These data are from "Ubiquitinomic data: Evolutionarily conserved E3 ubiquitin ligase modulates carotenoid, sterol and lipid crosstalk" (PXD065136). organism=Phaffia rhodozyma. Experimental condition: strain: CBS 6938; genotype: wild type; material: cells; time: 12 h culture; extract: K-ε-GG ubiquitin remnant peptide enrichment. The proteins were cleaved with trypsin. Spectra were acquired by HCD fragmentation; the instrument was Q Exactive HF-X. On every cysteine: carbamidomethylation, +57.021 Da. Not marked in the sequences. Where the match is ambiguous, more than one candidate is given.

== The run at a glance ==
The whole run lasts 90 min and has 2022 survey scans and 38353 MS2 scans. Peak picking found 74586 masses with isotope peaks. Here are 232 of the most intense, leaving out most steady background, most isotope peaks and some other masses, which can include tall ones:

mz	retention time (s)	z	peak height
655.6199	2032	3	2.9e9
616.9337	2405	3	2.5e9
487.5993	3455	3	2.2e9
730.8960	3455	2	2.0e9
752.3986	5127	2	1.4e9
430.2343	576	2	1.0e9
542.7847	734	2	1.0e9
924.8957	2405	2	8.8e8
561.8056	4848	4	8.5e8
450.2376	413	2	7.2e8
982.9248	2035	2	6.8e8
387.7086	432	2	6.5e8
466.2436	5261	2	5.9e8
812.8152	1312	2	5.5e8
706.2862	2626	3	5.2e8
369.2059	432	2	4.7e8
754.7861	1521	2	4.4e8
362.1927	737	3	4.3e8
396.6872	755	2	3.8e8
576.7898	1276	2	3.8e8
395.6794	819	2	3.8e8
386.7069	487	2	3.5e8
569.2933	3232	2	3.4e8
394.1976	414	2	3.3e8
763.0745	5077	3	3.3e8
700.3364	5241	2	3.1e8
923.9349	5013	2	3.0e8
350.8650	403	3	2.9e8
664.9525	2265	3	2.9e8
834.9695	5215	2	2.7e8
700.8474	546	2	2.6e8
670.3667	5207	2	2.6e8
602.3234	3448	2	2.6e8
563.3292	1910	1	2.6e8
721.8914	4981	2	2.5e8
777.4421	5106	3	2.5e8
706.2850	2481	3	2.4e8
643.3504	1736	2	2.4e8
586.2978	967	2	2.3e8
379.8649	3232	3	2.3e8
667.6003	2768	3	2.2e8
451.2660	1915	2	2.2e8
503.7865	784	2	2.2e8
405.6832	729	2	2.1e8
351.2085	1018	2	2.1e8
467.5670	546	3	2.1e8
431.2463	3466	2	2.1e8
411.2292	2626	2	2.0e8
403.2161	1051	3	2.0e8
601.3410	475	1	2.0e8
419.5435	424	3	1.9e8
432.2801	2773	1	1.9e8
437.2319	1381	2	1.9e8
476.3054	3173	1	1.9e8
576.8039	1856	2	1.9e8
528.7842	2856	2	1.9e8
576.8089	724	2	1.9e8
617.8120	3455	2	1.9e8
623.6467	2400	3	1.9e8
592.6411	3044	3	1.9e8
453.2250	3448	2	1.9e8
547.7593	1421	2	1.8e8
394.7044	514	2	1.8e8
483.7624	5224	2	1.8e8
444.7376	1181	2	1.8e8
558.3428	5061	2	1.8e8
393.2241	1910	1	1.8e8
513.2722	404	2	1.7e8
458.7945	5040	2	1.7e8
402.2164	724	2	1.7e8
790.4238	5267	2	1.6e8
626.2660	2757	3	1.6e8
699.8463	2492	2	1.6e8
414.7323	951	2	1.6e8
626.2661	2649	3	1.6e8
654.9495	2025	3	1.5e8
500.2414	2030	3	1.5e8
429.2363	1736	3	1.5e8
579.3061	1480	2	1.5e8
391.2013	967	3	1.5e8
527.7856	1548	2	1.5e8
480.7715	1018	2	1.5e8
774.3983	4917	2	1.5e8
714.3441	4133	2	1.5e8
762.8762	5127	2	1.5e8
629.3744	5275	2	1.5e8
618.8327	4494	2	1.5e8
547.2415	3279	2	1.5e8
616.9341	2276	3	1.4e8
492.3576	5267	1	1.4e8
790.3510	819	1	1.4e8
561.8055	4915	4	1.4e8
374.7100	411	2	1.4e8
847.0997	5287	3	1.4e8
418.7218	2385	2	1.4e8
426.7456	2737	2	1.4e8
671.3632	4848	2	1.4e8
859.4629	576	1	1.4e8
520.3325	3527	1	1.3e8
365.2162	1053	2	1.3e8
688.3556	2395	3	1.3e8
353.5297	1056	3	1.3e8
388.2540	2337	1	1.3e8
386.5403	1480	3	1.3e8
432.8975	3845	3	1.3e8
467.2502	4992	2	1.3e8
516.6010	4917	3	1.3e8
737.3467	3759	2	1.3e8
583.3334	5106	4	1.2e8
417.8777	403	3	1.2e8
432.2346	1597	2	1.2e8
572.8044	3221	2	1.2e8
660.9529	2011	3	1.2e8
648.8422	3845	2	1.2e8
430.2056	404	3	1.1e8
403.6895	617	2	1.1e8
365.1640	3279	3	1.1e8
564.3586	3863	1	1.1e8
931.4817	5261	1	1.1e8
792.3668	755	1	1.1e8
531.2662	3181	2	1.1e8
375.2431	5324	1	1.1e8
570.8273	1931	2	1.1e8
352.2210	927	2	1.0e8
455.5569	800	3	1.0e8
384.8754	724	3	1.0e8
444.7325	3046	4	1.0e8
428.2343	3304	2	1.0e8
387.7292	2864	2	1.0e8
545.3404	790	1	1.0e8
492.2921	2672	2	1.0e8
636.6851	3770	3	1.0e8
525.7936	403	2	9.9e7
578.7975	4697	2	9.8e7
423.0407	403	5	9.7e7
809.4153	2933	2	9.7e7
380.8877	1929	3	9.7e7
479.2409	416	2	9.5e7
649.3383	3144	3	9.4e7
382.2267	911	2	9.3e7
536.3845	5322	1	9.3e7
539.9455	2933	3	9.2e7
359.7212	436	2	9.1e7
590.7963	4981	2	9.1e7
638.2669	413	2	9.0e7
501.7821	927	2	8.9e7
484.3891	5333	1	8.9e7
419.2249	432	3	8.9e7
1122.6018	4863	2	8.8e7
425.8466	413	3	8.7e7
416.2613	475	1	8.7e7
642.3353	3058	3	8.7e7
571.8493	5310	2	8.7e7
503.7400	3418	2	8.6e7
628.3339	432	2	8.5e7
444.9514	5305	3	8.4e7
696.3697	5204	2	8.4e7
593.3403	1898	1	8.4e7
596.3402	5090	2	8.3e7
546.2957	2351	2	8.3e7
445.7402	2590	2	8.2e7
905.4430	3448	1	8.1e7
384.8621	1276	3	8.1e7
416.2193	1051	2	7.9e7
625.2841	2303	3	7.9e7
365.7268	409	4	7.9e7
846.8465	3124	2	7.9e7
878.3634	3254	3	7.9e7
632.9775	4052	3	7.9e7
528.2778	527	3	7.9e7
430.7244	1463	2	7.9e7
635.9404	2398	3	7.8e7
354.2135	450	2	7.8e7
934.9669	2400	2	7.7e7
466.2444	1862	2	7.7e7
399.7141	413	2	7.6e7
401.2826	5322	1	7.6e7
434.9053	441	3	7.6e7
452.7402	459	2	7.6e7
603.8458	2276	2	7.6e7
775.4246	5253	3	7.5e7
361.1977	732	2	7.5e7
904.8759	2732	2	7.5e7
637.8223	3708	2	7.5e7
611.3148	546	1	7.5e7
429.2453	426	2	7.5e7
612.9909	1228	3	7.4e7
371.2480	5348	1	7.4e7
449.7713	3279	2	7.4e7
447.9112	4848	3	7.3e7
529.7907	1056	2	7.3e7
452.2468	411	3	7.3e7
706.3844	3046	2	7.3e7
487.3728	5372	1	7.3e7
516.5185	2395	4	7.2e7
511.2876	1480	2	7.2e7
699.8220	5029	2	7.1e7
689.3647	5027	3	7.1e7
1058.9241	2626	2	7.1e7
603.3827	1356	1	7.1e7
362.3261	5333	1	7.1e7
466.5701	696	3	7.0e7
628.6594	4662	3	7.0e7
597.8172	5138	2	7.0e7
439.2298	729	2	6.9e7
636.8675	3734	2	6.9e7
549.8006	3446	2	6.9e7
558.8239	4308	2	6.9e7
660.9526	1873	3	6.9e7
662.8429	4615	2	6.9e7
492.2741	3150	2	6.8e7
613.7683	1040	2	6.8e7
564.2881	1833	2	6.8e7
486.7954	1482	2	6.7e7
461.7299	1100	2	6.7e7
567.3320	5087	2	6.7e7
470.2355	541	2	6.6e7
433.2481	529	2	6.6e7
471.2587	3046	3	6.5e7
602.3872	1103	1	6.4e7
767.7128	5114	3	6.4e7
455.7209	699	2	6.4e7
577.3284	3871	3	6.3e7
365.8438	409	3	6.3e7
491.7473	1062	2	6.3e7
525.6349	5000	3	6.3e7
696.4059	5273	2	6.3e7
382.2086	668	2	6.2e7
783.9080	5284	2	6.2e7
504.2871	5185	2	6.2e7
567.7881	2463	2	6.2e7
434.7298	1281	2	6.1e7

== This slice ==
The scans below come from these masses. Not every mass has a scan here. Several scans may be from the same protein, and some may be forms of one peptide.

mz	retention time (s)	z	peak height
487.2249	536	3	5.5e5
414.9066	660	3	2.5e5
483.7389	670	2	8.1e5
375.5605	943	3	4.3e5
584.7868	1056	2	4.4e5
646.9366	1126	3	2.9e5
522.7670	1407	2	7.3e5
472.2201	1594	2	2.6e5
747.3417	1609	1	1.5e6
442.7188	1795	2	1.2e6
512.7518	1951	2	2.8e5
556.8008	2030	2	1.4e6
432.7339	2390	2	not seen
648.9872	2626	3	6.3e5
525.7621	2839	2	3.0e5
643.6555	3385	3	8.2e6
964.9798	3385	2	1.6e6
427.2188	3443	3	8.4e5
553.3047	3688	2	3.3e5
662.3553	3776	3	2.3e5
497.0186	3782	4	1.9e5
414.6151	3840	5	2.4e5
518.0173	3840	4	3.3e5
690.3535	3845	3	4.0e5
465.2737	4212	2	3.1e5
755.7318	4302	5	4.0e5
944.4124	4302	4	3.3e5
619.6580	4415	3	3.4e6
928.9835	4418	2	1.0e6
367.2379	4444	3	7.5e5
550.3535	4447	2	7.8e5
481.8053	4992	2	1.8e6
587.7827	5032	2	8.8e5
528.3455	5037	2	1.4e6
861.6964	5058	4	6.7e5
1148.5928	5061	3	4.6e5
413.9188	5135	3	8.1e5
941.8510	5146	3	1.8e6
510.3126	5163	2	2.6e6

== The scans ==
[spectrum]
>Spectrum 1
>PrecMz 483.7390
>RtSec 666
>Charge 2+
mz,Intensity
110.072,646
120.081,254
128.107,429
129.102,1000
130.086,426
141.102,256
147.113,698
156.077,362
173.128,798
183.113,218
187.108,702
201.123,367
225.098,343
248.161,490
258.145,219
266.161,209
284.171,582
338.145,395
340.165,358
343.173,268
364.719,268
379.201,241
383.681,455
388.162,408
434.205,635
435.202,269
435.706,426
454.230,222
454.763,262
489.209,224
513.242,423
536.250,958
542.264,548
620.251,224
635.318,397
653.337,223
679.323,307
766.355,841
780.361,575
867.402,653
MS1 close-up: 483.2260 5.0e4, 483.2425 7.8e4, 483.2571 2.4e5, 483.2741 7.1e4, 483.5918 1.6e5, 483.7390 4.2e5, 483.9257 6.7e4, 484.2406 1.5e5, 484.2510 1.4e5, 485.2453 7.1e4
Annotated peaks: 147.113: y1, 248.161: y2, 379.201: y3, 542.264: y4, 679.323: y5, 340.165: y5(2+), 766.355: y6, 383.681: y6(2+), 867.402: y7, 434.205: y7(2+), 201.123: b2, 129.102: y1-18, 130.086: y1-17, 183.113: b2-18, 173.128: a2, 225.098: int. SH, 388.162: int. SHY, 489.209: int. TSHY, 110.072: immonium H
Shortlist:
- VTSHYMTK (0.99)

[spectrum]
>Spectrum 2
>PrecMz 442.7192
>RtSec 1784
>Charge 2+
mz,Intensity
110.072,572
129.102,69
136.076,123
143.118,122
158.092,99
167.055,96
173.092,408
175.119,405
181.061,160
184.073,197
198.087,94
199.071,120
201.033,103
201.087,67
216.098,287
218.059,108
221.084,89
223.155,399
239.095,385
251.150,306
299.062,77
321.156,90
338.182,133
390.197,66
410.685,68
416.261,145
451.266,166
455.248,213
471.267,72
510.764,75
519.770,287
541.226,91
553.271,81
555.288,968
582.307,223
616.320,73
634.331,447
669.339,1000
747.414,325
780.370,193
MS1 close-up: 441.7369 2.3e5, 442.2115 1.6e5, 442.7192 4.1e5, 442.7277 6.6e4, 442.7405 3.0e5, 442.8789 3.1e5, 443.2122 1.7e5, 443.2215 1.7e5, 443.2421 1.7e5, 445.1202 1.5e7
Annotated peaks: 175.119: y1, 338.182: y2, 451.266: y3, 582.307: y4, 669.339: y5, 216.098: b2, 158.092: y1-17, 321.156: y2-17, 780.370: y6-17, 390.197: y6-18(2+), 198.087: b2-18, 199.071: b2-17, 136.076: immonium Y
Shortlist:
- SQSMLYR (0.99)

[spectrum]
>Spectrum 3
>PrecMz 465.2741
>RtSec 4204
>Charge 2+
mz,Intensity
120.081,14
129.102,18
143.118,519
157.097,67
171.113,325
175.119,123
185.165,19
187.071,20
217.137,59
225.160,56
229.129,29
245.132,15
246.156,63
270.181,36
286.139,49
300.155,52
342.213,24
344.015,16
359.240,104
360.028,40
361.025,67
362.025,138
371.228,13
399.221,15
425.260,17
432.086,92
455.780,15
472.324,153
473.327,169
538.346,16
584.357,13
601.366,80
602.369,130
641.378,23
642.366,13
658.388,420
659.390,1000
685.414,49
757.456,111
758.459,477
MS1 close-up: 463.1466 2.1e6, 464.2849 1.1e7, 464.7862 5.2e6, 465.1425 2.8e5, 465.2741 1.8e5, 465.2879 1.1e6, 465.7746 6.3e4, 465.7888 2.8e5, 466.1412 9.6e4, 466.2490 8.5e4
Annotated peaks: 175.119: y1, 425.260: y3, 538.346: y4, 685.414: y5, 245.132: b2, 217.137: a2, 120.081: immonium F
Shortlist:
- MIFLLHR (0.90)
Likely co-fragmented peptide: GLVGEIIAR (2+, m/z 464.28): 171.113: b2, 246.156: y2, 270.181: b3, 359.240: y3, 472.324: y4, 601.366: y5, 658.388: y6, 757.456: y7

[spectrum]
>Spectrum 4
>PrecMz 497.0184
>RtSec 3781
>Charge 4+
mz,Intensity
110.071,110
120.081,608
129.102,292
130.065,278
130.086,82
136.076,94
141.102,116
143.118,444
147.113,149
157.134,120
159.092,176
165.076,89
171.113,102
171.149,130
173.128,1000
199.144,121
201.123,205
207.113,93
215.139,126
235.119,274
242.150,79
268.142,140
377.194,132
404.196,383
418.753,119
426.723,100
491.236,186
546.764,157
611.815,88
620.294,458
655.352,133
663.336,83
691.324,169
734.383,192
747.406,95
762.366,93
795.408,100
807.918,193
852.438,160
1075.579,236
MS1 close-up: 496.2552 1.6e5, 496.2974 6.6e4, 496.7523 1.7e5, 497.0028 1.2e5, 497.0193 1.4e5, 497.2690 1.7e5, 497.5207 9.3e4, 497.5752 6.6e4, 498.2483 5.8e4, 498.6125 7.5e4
Annotated peaks: 147.113: y1, 1075.579: y9, 655.352: y11(2+), 734.383: y13(2+), 807.918: y14(2+), 201.123: b2, 129.102: y1-18, 130.086: y1-17, 173.128: a2, 110.071: immonium H, 120.081: immonium F
Shortlist:
- TVGLFSAPHPITCTEVKK (0.90)

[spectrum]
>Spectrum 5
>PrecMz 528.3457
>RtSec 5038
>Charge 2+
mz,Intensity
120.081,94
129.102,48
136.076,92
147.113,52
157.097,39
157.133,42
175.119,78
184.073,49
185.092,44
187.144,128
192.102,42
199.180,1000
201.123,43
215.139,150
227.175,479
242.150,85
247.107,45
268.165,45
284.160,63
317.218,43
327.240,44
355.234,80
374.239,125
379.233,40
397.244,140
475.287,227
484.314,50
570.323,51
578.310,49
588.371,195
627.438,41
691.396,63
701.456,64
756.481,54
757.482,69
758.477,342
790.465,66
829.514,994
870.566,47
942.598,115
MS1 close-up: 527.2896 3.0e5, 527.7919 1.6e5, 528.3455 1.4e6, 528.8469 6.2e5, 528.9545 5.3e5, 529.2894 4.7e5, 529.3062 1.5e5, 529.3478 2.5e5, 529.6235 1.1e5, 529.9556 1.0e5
Annotated peaks: 147.113: y1, 317.218: y3, 374.239: y4, 475.287: y5, 588.371: y6, 701.456: y7, 758.477: y8, 829.514: y9, 942.598: y10, 227.175: b2, 355.234: b4, 129.102: y1-18, 199.180: a2, 327.240: a4, 187.144: int. IT-28, 215.139: int. IT, 242.150: int. LAG
Shortlist:
- LLAGLITGGIK (0.99)

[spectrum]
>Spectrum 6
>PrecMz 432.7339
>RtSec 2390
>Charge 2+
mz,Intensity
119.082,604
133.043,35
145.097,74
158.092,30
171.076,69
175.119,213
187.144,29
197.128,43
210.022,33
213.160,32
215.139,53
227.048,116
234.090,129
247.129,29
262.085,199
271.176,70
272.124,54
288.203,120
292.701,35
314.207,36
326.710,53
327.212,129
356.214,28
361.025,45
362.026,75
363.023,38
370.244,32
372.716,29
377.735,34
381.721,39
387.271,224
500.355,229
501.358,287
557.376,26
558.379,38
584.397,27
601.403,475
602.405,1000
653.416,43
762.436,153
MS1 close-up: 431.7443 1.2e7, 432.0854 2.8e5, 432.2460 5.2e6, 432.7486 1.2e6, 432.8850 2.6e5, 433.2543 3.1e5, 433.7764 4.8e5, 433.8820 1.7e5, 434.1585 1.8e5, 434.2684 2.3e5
Annotated peaks: nothing assigned
Shortlist: no confident match

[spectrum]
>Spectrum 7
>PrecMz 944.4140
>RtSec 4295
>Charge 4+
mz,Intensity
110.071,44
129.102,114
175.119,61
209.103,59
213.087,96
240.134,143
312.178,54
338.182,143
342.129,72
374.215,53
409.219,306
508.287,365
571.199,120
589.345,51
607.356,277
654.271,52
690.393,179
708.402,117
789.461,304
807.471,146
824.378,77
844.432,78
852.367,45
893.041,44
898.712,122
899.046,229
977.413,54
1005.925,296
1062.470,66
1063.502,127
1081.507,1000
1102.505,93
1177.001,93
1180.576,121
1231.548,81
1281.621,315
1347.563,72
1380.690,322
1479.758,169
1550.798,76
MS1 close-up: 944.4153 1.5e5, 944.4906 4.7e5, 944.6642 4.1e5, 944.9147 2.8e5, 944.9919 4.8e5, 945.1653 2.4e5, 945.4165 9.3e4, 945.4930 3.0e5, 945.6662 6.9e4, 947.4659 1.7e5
Annotated peaks: 175.119: y1, 312.178: y2, 1102.505: y9, 1231.548: y10, 852.367: y14(2+), 977.413: y16(2+), 1005.925: y17(2+), 1062.470: y18(2+), 1177.001: y21(2+), 1347.563: y24(2+), 898.712: y24(3+), 1081.507: b10, 240.134: b2-18, 1063.502: b10-18, 342.129: int. PDE, 571.199: int. PDEGGD, 654.271: int. PPDQTD, 110.071: immonium H, 899.046: y24(3+)+i
Shortlist:
- EKPPDQTDGLPDEGGDIGSYEDEVEGGSMSK(+114.04)EHR (0.90)

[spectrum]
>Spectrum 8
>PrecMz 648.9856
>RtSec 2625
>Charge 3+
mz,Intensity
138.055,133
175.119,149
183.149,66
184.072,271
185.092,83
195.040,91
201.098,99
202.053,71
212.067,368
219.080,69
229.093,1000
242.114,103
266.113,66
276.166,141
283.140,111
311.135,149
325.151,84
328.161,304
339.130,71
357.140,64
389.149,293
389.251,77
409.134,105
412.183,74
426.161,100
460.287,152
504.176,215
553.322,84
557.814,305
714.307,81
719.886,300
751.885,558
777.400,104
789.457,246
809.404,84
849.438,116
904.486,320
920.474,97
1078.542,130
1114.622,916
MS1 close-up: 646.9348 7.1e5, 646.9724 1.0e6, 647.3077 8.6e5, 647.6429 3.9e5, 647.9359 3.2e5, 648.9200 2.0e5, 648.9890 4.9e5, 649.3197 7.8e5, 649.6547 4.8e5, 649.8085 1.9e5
Annotated peaks: 175.119: y1, 276.166: y2, 389.251: y3, 460.287: y4, 789.457: y6, 904.486: y7, 1114.622: y9, 557.814: y9(2+), 751.885: y13(2+), 809.404: y14(2+), 229.093: b2, 328.161: b3, 719.886: y13-64(2+), 777.400: y14-64(2+), 212.067: b2-17, 311.135: b3-17, 426.161: b4-17, 201.098: a2, 185.092: int. PS, 242.114: int. PSG, 357.140: int. DPSG, 389.149: int. PSGM(+15.99)
Shortlist:
- NNVDPSGM(+15.99)PLDSK(+114.04)AITR (0.99)

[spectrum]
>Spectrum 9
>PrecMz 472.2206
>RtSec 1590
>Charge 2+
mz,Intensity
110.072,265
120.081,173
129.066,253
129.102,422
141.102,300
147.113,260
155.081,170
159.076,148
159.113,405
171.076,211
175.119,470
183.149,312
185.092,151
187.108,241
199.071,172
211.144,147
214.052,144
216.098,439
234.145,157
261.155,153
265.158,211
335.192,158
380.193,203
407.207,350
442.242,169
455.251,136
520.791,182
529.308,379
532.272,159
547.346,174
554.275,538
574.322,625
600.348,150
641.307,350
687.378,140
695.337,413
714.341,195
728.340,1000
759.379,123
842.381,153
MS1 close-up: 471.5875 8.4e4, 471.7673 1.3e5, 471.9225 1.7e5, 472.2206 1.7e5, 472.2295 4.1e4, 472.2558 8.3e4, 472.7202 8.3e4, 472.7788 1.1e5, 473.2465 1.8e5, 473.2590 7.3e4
Annotated peaks: 175.119: y1, 407.207: y3, 554.275: y4, 641.307: y5, 728.340: y6, 842.381: y7, 216.098: b2, 199.071: b2-17, 120.081: immonium F
Shortlist:
- TNSSFMTR (0.99)

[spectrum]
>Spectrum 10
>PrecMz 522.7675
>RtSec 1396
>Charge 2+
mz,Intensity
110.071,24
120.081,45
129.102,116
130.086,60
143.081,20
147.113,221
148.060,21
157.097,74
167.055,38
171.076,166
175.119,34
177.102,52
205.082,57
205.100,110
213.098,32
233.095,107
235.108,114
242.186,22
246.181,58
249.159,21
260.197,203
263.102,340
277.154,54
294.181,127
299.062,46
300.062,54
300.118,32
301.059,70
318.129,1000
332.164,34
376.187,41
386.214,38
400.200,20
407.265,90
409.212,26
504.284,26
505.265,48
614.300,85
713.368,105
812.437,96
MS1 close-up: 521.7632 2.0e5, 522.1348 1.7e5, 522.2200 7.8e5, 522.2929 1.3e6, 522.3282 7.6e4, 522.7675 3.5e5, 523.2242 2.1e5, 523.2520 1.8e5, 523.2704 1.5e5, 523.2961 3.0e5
Annotated peaks: 175.119: y1, 386.214: y4, 614.300: y6, 713.368: y7, 812.437: y8, 233.095: b2, 332.164: b3, 205.100: a2
Shortlist:
- TMVVNNPGGR (0.99)

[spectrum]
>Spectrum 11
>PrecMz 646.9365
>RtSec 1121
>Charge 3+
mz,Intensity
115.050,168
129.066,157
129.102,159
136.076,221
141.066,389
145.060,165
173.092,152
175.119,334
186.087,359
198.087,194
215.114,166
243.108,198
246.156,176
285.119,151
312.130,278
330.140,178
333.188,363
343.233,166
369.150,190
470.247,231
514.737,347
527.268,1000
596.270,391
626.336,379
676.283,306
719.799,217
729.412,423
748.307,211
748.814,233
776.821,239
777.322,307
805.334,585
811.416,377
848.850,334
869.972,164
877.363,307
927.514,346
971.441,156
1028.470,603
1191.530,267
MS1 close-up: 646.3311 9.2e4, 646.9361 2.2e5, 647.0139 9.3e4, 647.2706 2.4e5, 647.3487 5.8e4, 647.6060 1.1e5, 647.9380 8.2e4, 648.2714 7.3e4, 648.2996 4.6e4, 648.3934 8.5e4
Annotated peaks: 175.119: y1, 246.156: y2, 333.188: y3, 470.247: y4, 527.268: y5, 626.336: y6, 811.416: y8, 971.441: y9, 1028.470: y10, 514.737: y10(2+), 1191.530: y11, 596.270: y11(2+), 676.283: y12(2+), 719.799: y13(2+), 748.307: y14(2+), 776.821: y15(2+), 805.334: y16(2+), 848.850: y17(2+), 877.363: y18(2+), 115.050: b2, 186.087: b3, 243.108: b4, 330.140: b5, 312.130: b5-18, 369.150: b6-18, 215.114: a4, 129.066: int. GA, 145.060: int. GS, 136.076: immonium Y, 748.814: y14(2+)+i, 777.322: y15(2+)+i
Shortlist:
- GGAGSGGGSCYGCGQVGHSAR (0.75)

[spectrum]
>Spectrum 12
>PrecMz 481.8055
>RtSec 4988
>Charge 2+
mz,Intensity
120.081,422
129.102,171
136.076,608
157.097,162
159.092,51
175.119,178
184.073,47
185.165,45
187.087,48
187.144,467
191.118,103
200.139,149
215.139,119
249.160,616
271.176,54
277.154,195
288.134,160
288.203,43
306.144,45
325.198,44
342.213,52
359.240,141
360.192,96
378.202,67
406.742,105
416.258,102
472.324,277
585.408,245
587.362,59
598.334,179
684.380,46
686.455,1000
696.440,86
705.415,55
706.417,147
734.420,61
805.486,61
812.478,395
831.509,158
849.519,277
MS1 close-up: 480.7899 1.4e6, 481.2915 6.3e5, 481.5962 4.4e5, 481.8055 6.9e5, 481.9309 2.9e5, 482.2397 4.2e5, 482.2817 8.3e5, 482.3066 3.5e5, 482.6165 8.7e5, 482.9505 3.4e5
Annotated peaks: 175.119: y1, 288.203: y2, 359.240: y3, 472.324: y4, 585.408: y5, 686.455: y6, 849.519: y7, 277.154: b2, 378.202: b3, 271.176: y2-17, 342.213: y3-17, 831.509: y7-18, 416.258: y7-18(2+), 360.192: b3-18, 249.160: a2, 187.144: int. TL-28, 215.139: int. TL, 136.076: immonium Y
Shortlist:
- IYTLIALR (0.99)

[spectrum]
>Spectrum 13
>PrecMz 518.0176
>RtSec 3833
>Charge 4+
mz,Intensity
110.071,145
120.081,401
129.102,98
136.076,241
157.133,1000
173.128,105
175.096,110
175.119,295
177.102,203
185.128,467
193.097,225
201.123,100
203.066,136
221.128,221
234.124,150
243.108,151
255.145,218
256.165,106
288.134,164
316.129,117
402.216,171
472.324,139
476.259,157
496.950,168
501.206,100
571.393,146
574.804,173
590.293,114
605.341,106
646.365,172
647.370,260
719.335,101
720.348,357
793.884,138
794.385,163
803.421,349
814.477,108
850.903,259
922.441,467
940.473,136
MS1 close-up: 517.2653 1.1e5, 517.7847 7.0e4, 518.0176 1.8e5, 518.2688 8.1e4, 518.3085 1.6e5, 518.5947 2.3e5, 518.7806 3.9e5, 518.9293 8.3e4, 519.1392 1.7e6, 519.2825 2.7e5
Annotated peaks: 175.119: y1, 803.421: y7, 402.216: y7(2+), 940.473: y8, 720.348: y13(2+), 793.884: y14(2+), 850.903: y15(2+), 185.128: b2, 256.165: b3, 157.133: a2, 110.071: immonium H, 120.081: immonium F, 136.076: immonium Y, 794.385: y14(2+)+i
Shortlist:
- AIAINFGYAAHHGGHTYLR (0.90)

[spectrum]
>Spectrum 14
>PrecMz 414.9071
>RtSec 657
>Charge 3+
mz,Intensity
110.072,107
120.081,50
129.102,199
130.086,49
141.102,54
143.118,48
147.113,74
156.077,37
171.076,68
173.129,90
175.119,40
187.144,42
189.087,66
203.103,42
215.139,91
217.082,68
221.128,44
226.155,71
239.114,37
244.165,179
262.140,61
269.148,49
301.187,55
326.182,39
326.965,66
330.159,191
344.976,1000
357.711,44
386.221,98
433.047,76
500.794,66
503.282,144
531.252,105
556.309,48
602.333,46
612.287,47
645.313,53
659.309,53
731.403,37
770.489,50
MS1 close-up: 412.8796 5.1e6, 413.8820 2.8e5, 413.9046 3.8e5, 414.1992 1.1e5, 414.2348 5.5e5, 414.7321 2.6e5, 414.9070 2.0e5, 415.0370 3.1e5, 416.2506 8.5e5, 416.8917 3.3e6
Annotated peaks: 147.113: y1, 244.165: y2, 770.489: y6, 500.794: y8(2+), 129.102: y1-18, 130.086: y1-17, 226.155: y2-18, 556.309: y9-18(2+), 215.139: a2
Shortlist:
- LETEGVK(+114.04)KPK (0.50)
- LETEGVKK(+114.04)PK (0.40)
These differ only in where the modification sits.

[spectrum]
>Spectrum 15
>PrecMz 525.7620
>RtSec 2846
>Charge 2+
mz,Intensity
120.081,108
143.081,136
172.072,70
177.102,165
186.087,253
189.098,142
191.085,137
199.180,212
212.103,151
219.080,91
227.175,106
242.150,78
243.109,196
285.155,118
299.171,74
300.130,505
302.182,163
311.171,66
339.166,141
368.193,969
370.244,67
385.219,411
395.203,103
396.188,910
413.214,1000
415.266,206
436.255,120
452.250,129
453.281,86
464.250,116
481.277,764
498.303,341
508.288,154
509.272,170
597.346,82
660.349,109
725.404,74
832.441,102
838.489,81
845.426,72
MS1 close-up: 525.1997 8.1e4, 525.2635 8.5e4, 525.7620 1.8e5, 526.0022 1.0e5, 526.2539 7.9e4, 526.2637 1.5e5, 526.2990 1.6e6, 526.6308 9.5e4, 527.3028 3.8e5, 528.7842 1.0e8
Annotated peaks: 660.349: y6, 832.441: y8, 219.080: b2, 191.085: a2
Shortlist:
- SMATALEEAK (0.60)

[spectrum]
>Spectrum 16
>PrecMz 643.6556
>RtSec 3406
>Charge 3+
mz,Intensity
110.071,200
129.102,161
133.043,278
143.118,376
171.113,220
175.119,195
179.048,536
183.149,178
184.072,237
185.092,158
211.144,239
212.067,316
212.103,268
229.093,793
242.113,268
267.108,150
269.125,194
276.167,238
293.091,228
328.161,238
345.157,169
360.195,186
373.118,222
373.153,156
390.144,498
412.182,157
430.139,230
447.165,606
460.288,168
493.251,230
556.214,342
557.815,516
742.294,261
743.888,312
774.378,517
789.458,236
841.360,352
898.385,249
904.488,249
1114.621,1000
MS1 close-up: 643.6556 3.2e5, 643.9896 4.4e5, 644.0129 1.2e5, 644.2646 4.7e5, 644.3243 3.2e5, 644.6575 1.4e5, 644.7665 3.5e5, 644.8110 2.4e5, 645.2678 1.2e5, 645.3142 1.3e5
Compared with scan 8, this peptide measures about 15.99 Da lighter. The peaks in common include that scan's b3, y1, y2, y4, y6, y7, y9 and y9(2+). Shifted by that mass, divided by the ion's charge: scan 8's y13(2+) to 743.888.
Annotated peaks: 175.119: y1, 276.167: y2, 460.288: y4, 789.458: y6, 904.488: y7, 1114.621: y9, 557.815: y9(2+), 743.888: y13(2+), 229.093: b2, 328.161: b3, 212.067: b2-17, 242.113: int. PSG, 373.153: int. PSGM
Shortlist:
- NNVDPSGMPLDSK(+114.04)AITR (0.99)

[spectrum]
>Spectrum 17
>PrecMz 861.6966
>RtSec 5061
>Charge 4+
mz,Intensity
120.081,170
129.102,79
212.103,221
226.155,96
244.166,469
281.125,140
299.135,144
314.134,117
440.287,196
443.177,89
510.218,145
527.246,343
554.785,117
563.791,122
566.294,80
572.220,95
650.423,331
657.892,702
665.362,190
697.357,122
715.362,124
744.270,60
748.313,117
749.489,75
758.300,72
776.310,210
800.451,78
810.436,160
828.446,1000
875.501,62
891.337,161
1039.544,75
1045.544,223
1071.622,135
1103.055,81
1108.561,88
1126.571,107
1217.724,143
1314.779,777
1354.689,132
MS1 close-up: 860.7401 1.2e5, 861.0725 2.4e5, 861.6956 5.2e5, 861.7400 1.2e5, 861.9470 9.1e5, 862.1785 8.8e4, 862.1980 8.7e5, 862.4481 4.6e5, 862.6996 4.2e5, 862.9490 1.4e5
Annotated peaks: 244.166: y2, 440.287: y4, 650.423: y6, 749.489: y7, 1217.724: y10, 1314.779: y11, 657.892: y11(2+), 1045.544: y18(2+), 1103.055: y19(2+), 226.155: b2, 715.362: b7, 828.446: b8, 1039.544: b10, 1126.571: b11, 563.791: b11(2+), 1354.689: b13, 129.102: y1-18, 810.436: b8-18, 1108.561: b11-18, 554.785: b11-18(2+), 800.451: a8, 212.103: int. PN, 281.125: int. PNS-18, 299.135: int. PNS, 314.134: int. DPT, 443.177: int. PTDE, 527.246: int. PNSLD, 566.294: int. PPEK(+114.04), 572.220: int. PTDEE, 665.362: int. PPEK(+114.04)V, 120.081: immonium F
Shortlist:
- KPSLDSSLPNSLDPTDEEGFPPEK(+114.04)VPLPVPK (0.90)

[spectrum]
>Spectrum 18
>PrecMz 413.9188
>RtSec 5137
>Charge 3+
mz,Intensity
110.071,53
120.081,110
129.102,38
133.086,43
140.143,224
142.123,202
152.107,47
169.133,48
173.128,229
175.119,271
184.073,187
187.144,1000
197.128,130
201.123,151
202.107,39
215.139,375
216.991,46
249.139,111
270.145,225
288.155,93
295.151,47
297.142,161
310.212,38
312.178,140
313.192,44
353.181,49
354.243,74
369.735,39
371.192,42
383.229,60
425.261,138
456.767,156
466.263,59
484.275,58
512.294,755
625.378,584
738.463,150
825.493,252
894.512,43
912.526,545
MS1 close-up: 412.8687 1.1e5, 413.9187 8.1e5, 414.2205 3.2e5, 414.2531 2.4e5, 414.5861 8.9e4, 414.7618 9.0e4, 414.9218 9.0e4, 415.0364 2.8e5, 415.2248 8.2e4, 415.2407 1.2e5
Annotated peaks: 175.119: y1, 312.178: y2, 425.261: y3, 512.294: y4, 625.378: y5, 313.192: y5(2+), 738.463: y6, 369.735: y6(2+), 825.493: y7, 912.526: y8, 456.767: y8(2+), 215.139: b2, 295.151: y2-17, 894.512: y8-18, 197.128: b2-18, 310.212: b3-18, 484.275: b5-18, 187.144: a2, 173.128: int. LS-28, 201.123: int. LS, 270.145: int. LSS-18, 288.155: int. LSS, 110.071: immonium H
Shortlist:
- ITLSSLLSLHR (0.99)

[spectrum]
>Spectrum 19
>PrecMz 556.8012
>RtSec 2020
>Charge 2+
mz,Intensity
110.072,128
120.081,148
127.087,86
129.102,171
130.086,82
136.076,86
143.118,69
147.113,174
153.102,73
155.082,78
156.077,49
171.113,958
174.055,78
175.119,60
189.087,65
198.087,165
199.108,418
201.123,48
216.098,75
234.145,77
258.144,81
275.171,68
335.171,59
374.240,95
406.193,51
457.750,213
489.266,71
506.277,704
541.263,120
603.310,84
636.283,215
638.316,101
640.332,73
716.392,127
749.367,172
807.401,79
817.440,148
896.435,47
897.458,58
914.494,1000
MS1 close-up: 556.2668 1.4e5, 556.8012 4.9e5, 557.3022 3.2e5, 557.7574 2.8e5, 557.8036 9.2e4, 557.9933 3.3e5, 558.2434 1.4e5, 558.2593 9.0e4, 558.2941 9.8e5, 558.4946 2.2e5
Annotated peaks: 147.113: y1, 275.171: y2, 374.240: y3, 489.266: y4, 603.310: y5, 716.392: y6, 817.440: y7, 914.494: y8, 457.750: y8(2+), 506.277: y9(2+), 199.108: b2, 129.102: y1-18, 130.086: y1-17, 258.144: y2-17, 171.113: a2, 541.263: int. PTLND, 638.316: int. PPTLND, 640.332: int. PTLNDV
Shortlist:
- TPPTLNDVQK (0.99)

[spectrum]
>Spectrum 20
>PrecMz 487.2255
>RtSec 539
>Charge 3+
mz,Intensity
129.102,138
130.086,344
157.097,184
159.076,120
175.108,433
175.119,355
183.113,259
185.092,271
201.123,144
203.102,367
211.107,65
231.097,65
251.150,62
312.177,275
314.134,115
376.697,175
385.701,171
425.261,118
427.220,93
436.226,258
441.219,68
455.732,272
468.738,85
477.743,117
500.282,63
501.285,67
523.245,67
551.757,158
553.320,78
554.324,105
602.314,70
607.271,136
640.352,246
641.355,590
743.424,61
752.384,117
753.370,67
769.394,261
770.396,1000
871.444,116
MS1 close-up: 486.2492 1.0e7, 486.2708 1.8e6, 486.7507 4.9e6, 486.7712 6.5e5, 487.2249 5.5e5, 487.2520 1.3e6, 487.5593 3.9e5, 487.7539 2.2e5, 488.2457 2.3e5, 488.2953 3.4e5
Annotated peaks: 175.119: y1, 312.177: y2, 441.219: y3, 770.396: y5, 385.701: y5(2+), 523.245: y8(2+), 551.757: y9(2+), 752.384: y5-18, 753.370: y5-17, 376.697: y5-18(2+), 607.271: y10-18(2+), 211.107: b2-18, 201.123: a2
Shortlist:
- EVEGGSMSK(+114.04)EHR (0.99)

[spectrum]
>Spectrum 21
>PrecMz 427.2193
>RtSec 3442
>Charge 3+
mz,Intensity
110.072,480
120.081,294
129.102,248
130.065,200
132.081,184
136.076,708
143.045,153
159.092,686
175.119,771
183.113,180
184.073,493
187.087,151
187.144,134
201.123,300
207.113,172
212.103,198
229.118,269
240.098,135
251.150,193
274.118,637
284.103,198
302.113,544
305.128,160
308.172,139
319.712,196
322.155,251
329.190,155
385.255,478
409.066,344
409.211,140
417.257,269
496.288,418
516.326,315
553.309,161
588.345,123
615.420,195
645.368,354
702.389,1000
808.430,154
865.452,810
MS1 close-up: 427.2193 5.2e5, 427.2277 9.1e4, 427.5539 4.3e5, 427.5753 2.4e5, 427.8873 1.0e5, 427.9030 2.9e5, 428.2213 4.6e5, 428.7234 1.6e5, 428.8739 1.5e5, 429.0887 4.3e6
Annotated peaks: 175.119: y1, 417.257: y2, 516.326: y3, 645.368: y4, 702.389: y5, 865.452: y6, 229.118: b2, 201.123: a2, 274.118: int. DW-28, 302.113: int. DW, 136.076: immonium Y, 159.092: immonium W
Shortlist:
- IDWYGEVK(+114.04)R (0.99)

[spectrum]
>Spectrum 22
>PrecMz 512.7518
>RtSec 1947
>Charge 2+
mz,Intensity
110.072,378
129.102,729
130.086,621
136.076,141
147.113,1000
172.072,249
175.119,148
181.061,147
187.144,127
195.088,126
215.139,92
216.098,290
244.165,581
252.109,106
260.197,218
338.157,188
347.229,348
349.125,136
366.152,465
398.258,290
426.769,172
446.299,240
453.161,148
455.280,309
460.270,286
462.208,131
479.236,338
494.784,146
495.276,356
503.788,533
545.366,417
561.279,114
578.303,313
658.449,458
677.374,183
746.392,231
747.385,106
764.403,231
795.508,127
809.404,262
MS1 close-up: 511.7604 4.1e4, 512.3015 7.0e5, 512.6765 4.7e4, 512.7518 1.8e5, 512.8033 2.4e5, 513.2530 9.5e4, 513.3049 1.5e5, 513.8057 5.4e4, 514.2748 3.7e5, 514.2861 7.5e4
Annotated peaks: 147.113: y1, 244.165: y2, 809.404: y7, 216.098: b2, 129.102: y1-18, 130.086: y1-17, 453.161: int. SSYD, 136.076: immonium Y
Shortlist:
- SQSSYDIPK (0.90)
Likely co-fragmented peptide: NGGHIVVSIK (2+, m/z 512.30): 172.072: b2, 260.197: y2, 347.229: y3, 366.152: b4, 446.299: y4, 479.236: b5, 545.366: y5, 578.303: b6, 658.449: y6, 677.374: b7, 764.403: b8, 795.508: y7

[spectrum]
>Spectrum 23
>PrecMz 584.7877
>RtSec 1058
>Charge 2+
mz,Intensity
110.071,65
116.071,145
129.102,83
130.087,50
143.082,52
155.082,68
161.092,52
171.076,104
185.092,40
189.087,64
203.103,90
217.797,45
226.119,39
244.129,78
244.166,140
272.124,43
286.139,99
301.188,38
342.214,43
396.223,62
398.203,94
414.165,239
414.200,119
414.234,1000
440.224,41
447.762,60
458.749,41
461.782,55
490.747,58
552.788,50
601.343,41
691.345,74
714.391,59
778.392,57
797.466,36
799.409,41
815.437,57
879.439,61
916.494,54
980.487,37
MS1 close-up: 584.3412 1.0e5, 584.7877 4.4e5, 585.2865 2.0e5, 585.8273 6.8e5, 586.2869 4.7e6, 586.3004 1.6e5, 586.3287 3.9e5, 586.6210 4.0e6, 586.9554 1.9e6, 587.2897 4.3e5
Annotated peaks: nothing assigned
Shortlist: no reliable match

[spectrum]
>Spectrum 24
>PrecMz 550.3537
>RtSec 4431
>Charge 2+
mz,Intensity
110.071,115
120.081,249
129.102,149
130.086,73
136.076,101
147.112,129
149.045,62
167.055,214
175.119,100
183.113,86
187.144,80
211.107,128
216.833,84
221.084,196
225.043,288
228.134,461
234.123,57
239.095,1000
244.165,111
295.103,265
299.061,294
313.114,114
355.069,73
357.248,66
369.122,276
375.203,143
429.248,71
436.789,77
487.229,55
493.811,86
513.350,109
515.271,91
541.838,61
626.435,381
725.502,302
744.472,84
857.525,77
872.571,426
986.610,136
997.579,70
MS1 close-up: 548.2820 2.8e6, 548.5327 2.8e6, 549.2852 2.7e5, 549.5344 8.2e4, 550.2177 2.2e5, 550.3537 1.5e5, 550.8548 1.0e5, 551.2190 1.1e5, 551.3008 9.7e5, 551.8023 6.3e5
Annotated peaks: 147.112: y1, 357.248: y3, 513.350: y4, 626.435: y5, 725.502: y6, 872.571: y7, 436.789: y7(2+), 986.610: y8, 493.811: y8(2+), 228.134: b2, 375.203: b3, 129.102: y1-18, 130.086: y1-17, 211.107: b2-17, 541.838: parent-17(2+), 120.081: immonium F
Shortlist:
- LNFVLRPLK (0.99)

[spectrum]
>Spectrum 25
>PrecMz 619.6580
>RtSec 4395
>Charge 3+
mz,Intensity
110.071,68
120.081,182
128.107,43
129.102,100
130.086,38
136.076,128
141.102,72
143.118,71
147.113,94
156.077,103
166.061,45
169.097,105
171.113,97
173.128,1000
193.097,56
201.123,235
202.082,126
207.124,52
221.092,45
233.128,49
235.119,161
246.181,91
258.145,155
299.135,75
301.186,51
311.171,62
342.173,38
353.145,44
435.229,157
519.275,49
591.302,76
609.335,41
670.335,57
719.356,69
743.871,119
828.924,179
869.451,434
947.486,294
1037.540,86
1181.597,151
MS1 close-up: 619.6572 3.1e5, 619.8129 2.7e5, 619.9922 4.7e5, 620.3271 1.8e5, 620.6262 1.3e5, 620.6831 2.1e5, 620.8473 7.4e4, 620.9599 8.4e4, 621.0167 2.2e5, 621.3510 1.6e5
Against scan 4, this peptide measures about 128.09 Da lighter. Shared peaks include that scan's b2 and y1. Shifted by that mass, divided by the ion's charge: that scan's y9 to 947.486 (y8 here), y11(2+) to 591.302 (y10(2+) here), y13(2+) to 670.335 (y12(2+) here), y14(2+) to 743.871 (y13(2+) here).
Annotated peaks: 147.113: y1, 246.181: y2, 947.486: y8, 1181.597: y10, 591.302: y10(2+), 670.335: y12(2+), 743.871: y13(2+), 828.924: y15(2+), 201.123: b2, 258.145: b3, 129.102: y1-18, 130.086: y1-17, 869.451: y16-18(2+), 173.128: a2, 141.102: int. AP-28, 143.118: int. GL-28, 169.097: int. AP, 171.113: int. GL, 207.124: int. PH-28, 235.119: int. PH, 110.071: immonium H, 120.081: immonium F
Shortlist:
- TVGLFSAPHPITCTEVK (0.99)

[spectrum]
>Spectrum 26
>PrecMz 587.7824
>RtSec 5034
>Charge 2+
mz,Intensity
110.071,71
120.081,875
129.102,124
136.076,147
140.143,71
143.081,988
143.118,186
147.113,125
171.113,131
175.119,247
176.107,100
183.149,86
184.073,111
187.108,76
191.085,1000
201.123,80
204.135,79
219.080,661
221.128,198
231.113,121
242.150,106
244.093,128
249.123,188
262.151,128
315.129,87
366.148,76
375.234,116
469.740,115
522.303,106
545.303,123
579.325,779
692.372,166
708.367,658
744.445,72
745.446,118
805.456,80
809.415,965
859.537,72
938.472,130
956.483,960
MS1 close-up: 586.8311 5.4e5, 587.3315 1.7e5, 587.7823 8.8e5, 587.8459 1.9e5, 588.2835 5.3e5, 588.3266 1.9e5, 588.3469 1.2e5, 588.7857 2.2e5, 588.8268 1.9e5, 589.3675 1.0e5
Annotated peaks: 175.119: y1, 262.151: y2, 375.234: y3, 522.303: y4, 579.325: y5, 708.367: y6, 809.415: y7, 956.483: y8, 219.080: b2, 366.148: b3, 938.472: y8-18, 469.740: y8-18(2+), 191.085: a2, 201.123: int. LS, 221.128: int. FT-28, 231.113: int. FT-18, 249.123: int. FT, 120.081: immonium F
Shortlist:
- SMFTEGFLSR (0.99)

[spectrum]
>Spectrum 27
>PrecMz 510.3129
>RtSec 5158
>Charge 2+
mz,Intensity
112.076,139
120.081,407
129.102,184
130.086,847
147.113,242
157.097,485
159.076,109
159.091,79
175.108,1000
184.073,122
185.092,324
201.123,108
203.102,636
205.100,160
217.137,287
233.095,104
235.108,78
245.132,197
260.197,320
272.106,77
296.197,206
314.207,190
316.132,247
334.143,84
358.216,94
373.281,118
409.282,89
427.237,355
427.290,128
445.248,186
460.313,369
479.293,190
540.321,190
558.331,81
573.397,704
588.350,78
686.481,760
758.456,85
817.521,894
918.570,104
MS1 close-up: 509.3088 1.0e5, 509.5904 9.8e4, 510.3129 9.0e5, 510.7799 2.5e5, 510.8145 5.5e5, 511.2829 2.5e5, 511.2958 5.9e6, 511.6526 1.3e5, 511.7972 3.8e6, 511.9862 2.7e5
Annotated peaks: 147.113: y1, 260.197: y2, 373.281: y3, 460.313: y4, 573.397: y5, 686.481: y6, 817.521: y7, 918.570: y8, 203.102: b2, 334.143: b3, 129.102: y1-18, 130.086: y1-17, 185.092: b2-18, 316.132: b3-18, 175.108: a2, 201.123: int. LS, 205.100: int. TM-28, 217.137: int. MI-28, 233.095: int. TM, 245.132: int. MI, 296.197: int. ILS-18, 314.207: int. ILS, 358.216: int. MIL, 427.290: int. ILSI, 445.248: int. MILS
Shortlist:
- TTMILSILK (0.99)

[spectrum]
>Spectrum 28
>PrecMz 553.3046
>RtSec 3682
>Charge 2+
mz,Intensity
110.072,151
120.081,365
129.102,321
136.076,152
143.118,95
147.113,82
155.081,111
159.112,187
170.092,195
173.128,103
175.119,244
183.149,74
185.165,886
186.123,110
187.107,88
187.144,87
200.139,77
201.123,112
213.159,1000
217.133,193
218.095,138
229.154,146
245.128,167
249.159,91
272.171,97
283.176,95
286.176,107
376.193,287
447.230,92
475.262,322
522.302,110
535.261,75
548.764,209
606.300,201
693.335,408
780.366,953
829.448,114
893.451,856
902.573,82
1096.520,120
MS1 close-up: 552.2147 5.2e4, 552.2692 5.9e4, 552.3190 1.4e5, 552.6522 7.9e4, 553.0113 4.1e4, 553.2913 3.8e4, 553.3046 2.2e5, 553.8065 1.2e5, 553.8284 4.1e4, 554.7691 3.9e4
Annotated peaks: 175.119: y1, 376.193: y4, 475.262: y5, 606.300: y6, 693.335: y7, 780.366: y8, 893.451: y9, 447.230: y9(2+), 213.159: b2, 185.165: a2, 173.128: int. LS-28, 201.123: int. LS
Shortlist:
- VLLSSMVGSGR (0.99)

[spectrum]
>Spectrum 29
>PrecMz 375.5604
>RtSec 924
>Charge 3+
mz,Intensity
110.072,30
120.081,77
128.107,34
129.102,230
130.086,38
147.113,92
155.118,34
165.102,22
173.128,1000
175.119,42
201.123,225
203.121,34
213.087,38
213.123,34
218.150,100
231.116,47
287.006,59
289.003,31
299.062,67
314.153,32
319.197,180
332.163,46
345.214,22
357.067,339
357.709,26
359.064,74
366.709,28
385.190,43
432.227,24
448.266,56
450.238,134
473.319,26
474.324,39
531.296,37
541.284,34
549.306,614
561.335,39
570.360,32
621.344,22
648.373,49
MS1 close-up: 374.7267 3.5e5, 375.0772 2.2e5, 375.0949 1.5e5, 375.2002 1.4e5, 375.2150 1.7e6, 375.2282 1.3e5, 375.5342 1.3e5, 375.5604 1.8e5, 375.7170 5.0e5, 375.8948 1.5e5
Annotated peaks: 147.113: y1, 345.214: y3, 570.360: y5, 448.266: y8(2+), 129.102: y1-18, 130.086: y1-17, 213.123: b2-17
Shortlist:
- TKPDLPKPTK (0.90)
Likely co-fragmented peptide: TVVMTAK (2+, m/z 375.21): 201.123: b2, 218.150: y2, 319.197: y3, 450.238: y4, 549.306: y5, 648.373: y6

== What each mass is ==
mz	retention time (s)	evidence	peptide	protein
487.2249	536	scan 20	EVEGGSMSK(+114.04)EHR	Uncharacterized conserved protein (A0A0F7SXA9)
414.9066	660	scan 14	LETEGVK(+114.04)KPK (site uncertain)	glutamine--tRNA ligase (A0A0F7SI40)
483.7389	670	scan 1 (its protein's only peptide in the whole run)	VTSHYMTK	DNA-directed RNA polymerases I, II, and III subunit RPABC2 (A0A0F7SII9) (rests on one peptide)
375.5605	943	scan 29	TKPDLPKPTK	Zinc finger matrin-type protein (A0A0F7SUP1)
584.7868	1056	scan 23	not assigned	-
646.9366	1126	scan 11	GGAGSGGGSCYGCGQVGHSAR (uncertain)	-
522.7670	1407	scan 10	TMVVNNPGGR	Zinc finger matrin-type protein (A0A0F7SUP1)
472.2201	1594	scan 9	TNSSFMTR	Ubiquitin-conjugating enzyme (A0A0F7SHL7)
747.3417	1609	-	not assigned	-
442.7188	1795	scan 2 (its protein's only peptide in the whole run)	SQSMLYR	mRNA splicing factor (A0A0F7SEK6) (rests on one peptide)
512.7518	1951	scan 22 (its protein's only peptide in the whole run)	SQSSYDIPK	alcohol dehydrogenase (A0A0F7SJ45) (rests on one peptide)
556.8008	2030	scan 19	TPPTLNDVQK	glutamine--tRNA ligase (A0A0F7SI40)
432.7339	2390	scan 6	not assigned	-
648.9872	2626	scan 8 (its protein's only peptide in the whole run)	NNVDPSGM(+15.99)PLDSK(+114.04)AITR	Uncharacterized protein (A0A0F7SN60) (rests on one peptide)
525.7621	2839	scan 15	SMATALEEAK (uncertain)	glutamine--tRNA ligase (A0A0F7SI40), if the peptide is right
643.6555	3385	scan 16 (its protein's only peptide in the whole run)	NNVDPSGMPLDSK(+114.04)AITR	Uncharacterized protein (A0A0F7SN60) (rests on one peptide)
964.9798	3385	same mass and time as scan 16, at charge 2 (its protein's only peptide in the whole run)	NNVDPSGMPLDSK(+114.04)AITR	Uncharacterized protein (A0A0F7SN60) (rests on one peptide)
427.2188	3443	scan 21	IDWYGEVK(+114.04)R	Ubiquitin-conjugating enzyme (A0A0F7SHL7)
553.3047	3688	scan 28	VLLSSMVGSGR	glutamine--tRNA ligase (A0A0F7SI40)
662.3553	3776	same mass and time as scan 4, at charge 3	TVGLFSAPHPITCTEVKK	glutamine--tRNA ligase (A0A0F7SI40)
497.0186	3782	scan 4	TVGLFSAPHPITCTEVKK	glutamine--tRNA ligase (A0A0F7SI40)
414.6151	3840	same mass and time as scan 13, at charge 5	AIAINFGYAAHHGGHTYLR	glutamine--tRNA ligase (A0A0F7SI40)
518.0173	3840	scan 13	AIAINFGYAAHHGGHTYLR	glutamine--tRNA ligase (A0A0F7SI40)
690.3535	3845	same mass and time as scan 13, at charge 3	AIAINFGYAAHHGGHTYLR	glutamine--tRNA ligase (A0A0F7SI40)
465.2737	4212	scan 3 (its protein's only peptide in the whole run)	MIFLLHR	Translin-associated protein X (A0A0F7SW69) (rests on one peptide)
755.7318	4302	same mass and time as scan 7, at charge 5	EKPPDQTDGLPDEGGDIGSYEDEVEGGSMSK(+114.04)EHR	Uncharacterized conserved protein (A0A0F7SXA9)
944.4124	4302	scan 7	EKPPDQTDGLPDEGGDIGSYEDEVEGGSMSK(+114.04)EHR	Uncharacterized conserved protein (A0A0F7SXA9)
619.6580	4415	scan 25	TVGLFSAPHPITCTEVK	glutamine--tRNA ligase (A0A0F7SI40)
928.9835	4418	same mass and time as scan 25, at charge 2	TVGLFSAPHPITCTEVK	glutamine--tRNA ligase (A0A0F7SI40)
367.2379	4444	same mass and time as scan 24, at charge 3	LNFVLRPLK	glutamine--tRNA ligase (A0A0F7SI40)
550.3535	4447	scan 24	LNFVLRPLK	glutamine--tRNA ligase (A0A0F7SI40)
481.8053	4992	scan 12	IYTLIALR	glutamine--tRNA ligase (A0A0F7SI40)
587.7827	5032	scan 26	SMFTEGFLSR	glutamine--tRNA ligase (A0A0F7SI40)
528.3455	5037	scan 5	LLAGLITGGIK	glutamine--tRNA ligase (A0A0F7SI40)
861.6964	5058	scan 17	KPSLDSSLPNSLDPTDEEGFPPEK(+114.04)VPLPVPK	Uncharacterized conserved protein (A0A0F7SXA9)
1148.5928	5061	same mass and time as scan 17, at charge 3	KPSLDSSLPNSLDPTDEEGFPPEK(+114.04)VPLPVPK	Uncharacterized conserved protein (A0A0F7SXA9)
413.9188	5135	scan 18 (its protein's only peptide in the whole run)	ITLSSLLSLHR	3-methyl-2-oxobutanoate hydroxymethyltransferase (A0A0F7SLJ6) (rests on one peptide)
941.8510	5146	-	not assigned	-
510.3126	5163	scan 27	TTMILSILK	Cobalamin synthesis protein (A0A0F7SFF7)

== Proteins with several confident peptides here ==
- Scans 4, 5, 12, 13, 14, 19, 24, 25, 26 and 28: 10 peptides of glutamine--tRNA ligase (A0A0F7SI40, Phaffia rhodozyma). These scans cover residues 5-14, 65-75, 82-92, 224-233, 278-296, 521-528, 573-581, 640-657 and 670-679 of its 848 residues. Scan 15 may belong here too.
- Scans 7, 17 and 20: 3 peptides of Uncharacterized conserved protein (A0A0F7SXA9, Phaffia rhodozyma). These scans cover residues 269-299 and 367-400 of its 1188 residues.
- Scans 9 and 21: 2 peptides of Ubiquitin-conjugating enzyme (A0A0F7SHL7, Phaffia rhodozyma). These scans cover residues 470-478 and 718-725 of its 975 residues.
- Scans 10 and 29: 2 peptides of Zinc finger matrin-type protein (A0A0F7SUP1, Phaffia rhodozyma). These scans cover residues 57-66 and 84-93 of its 224 residues.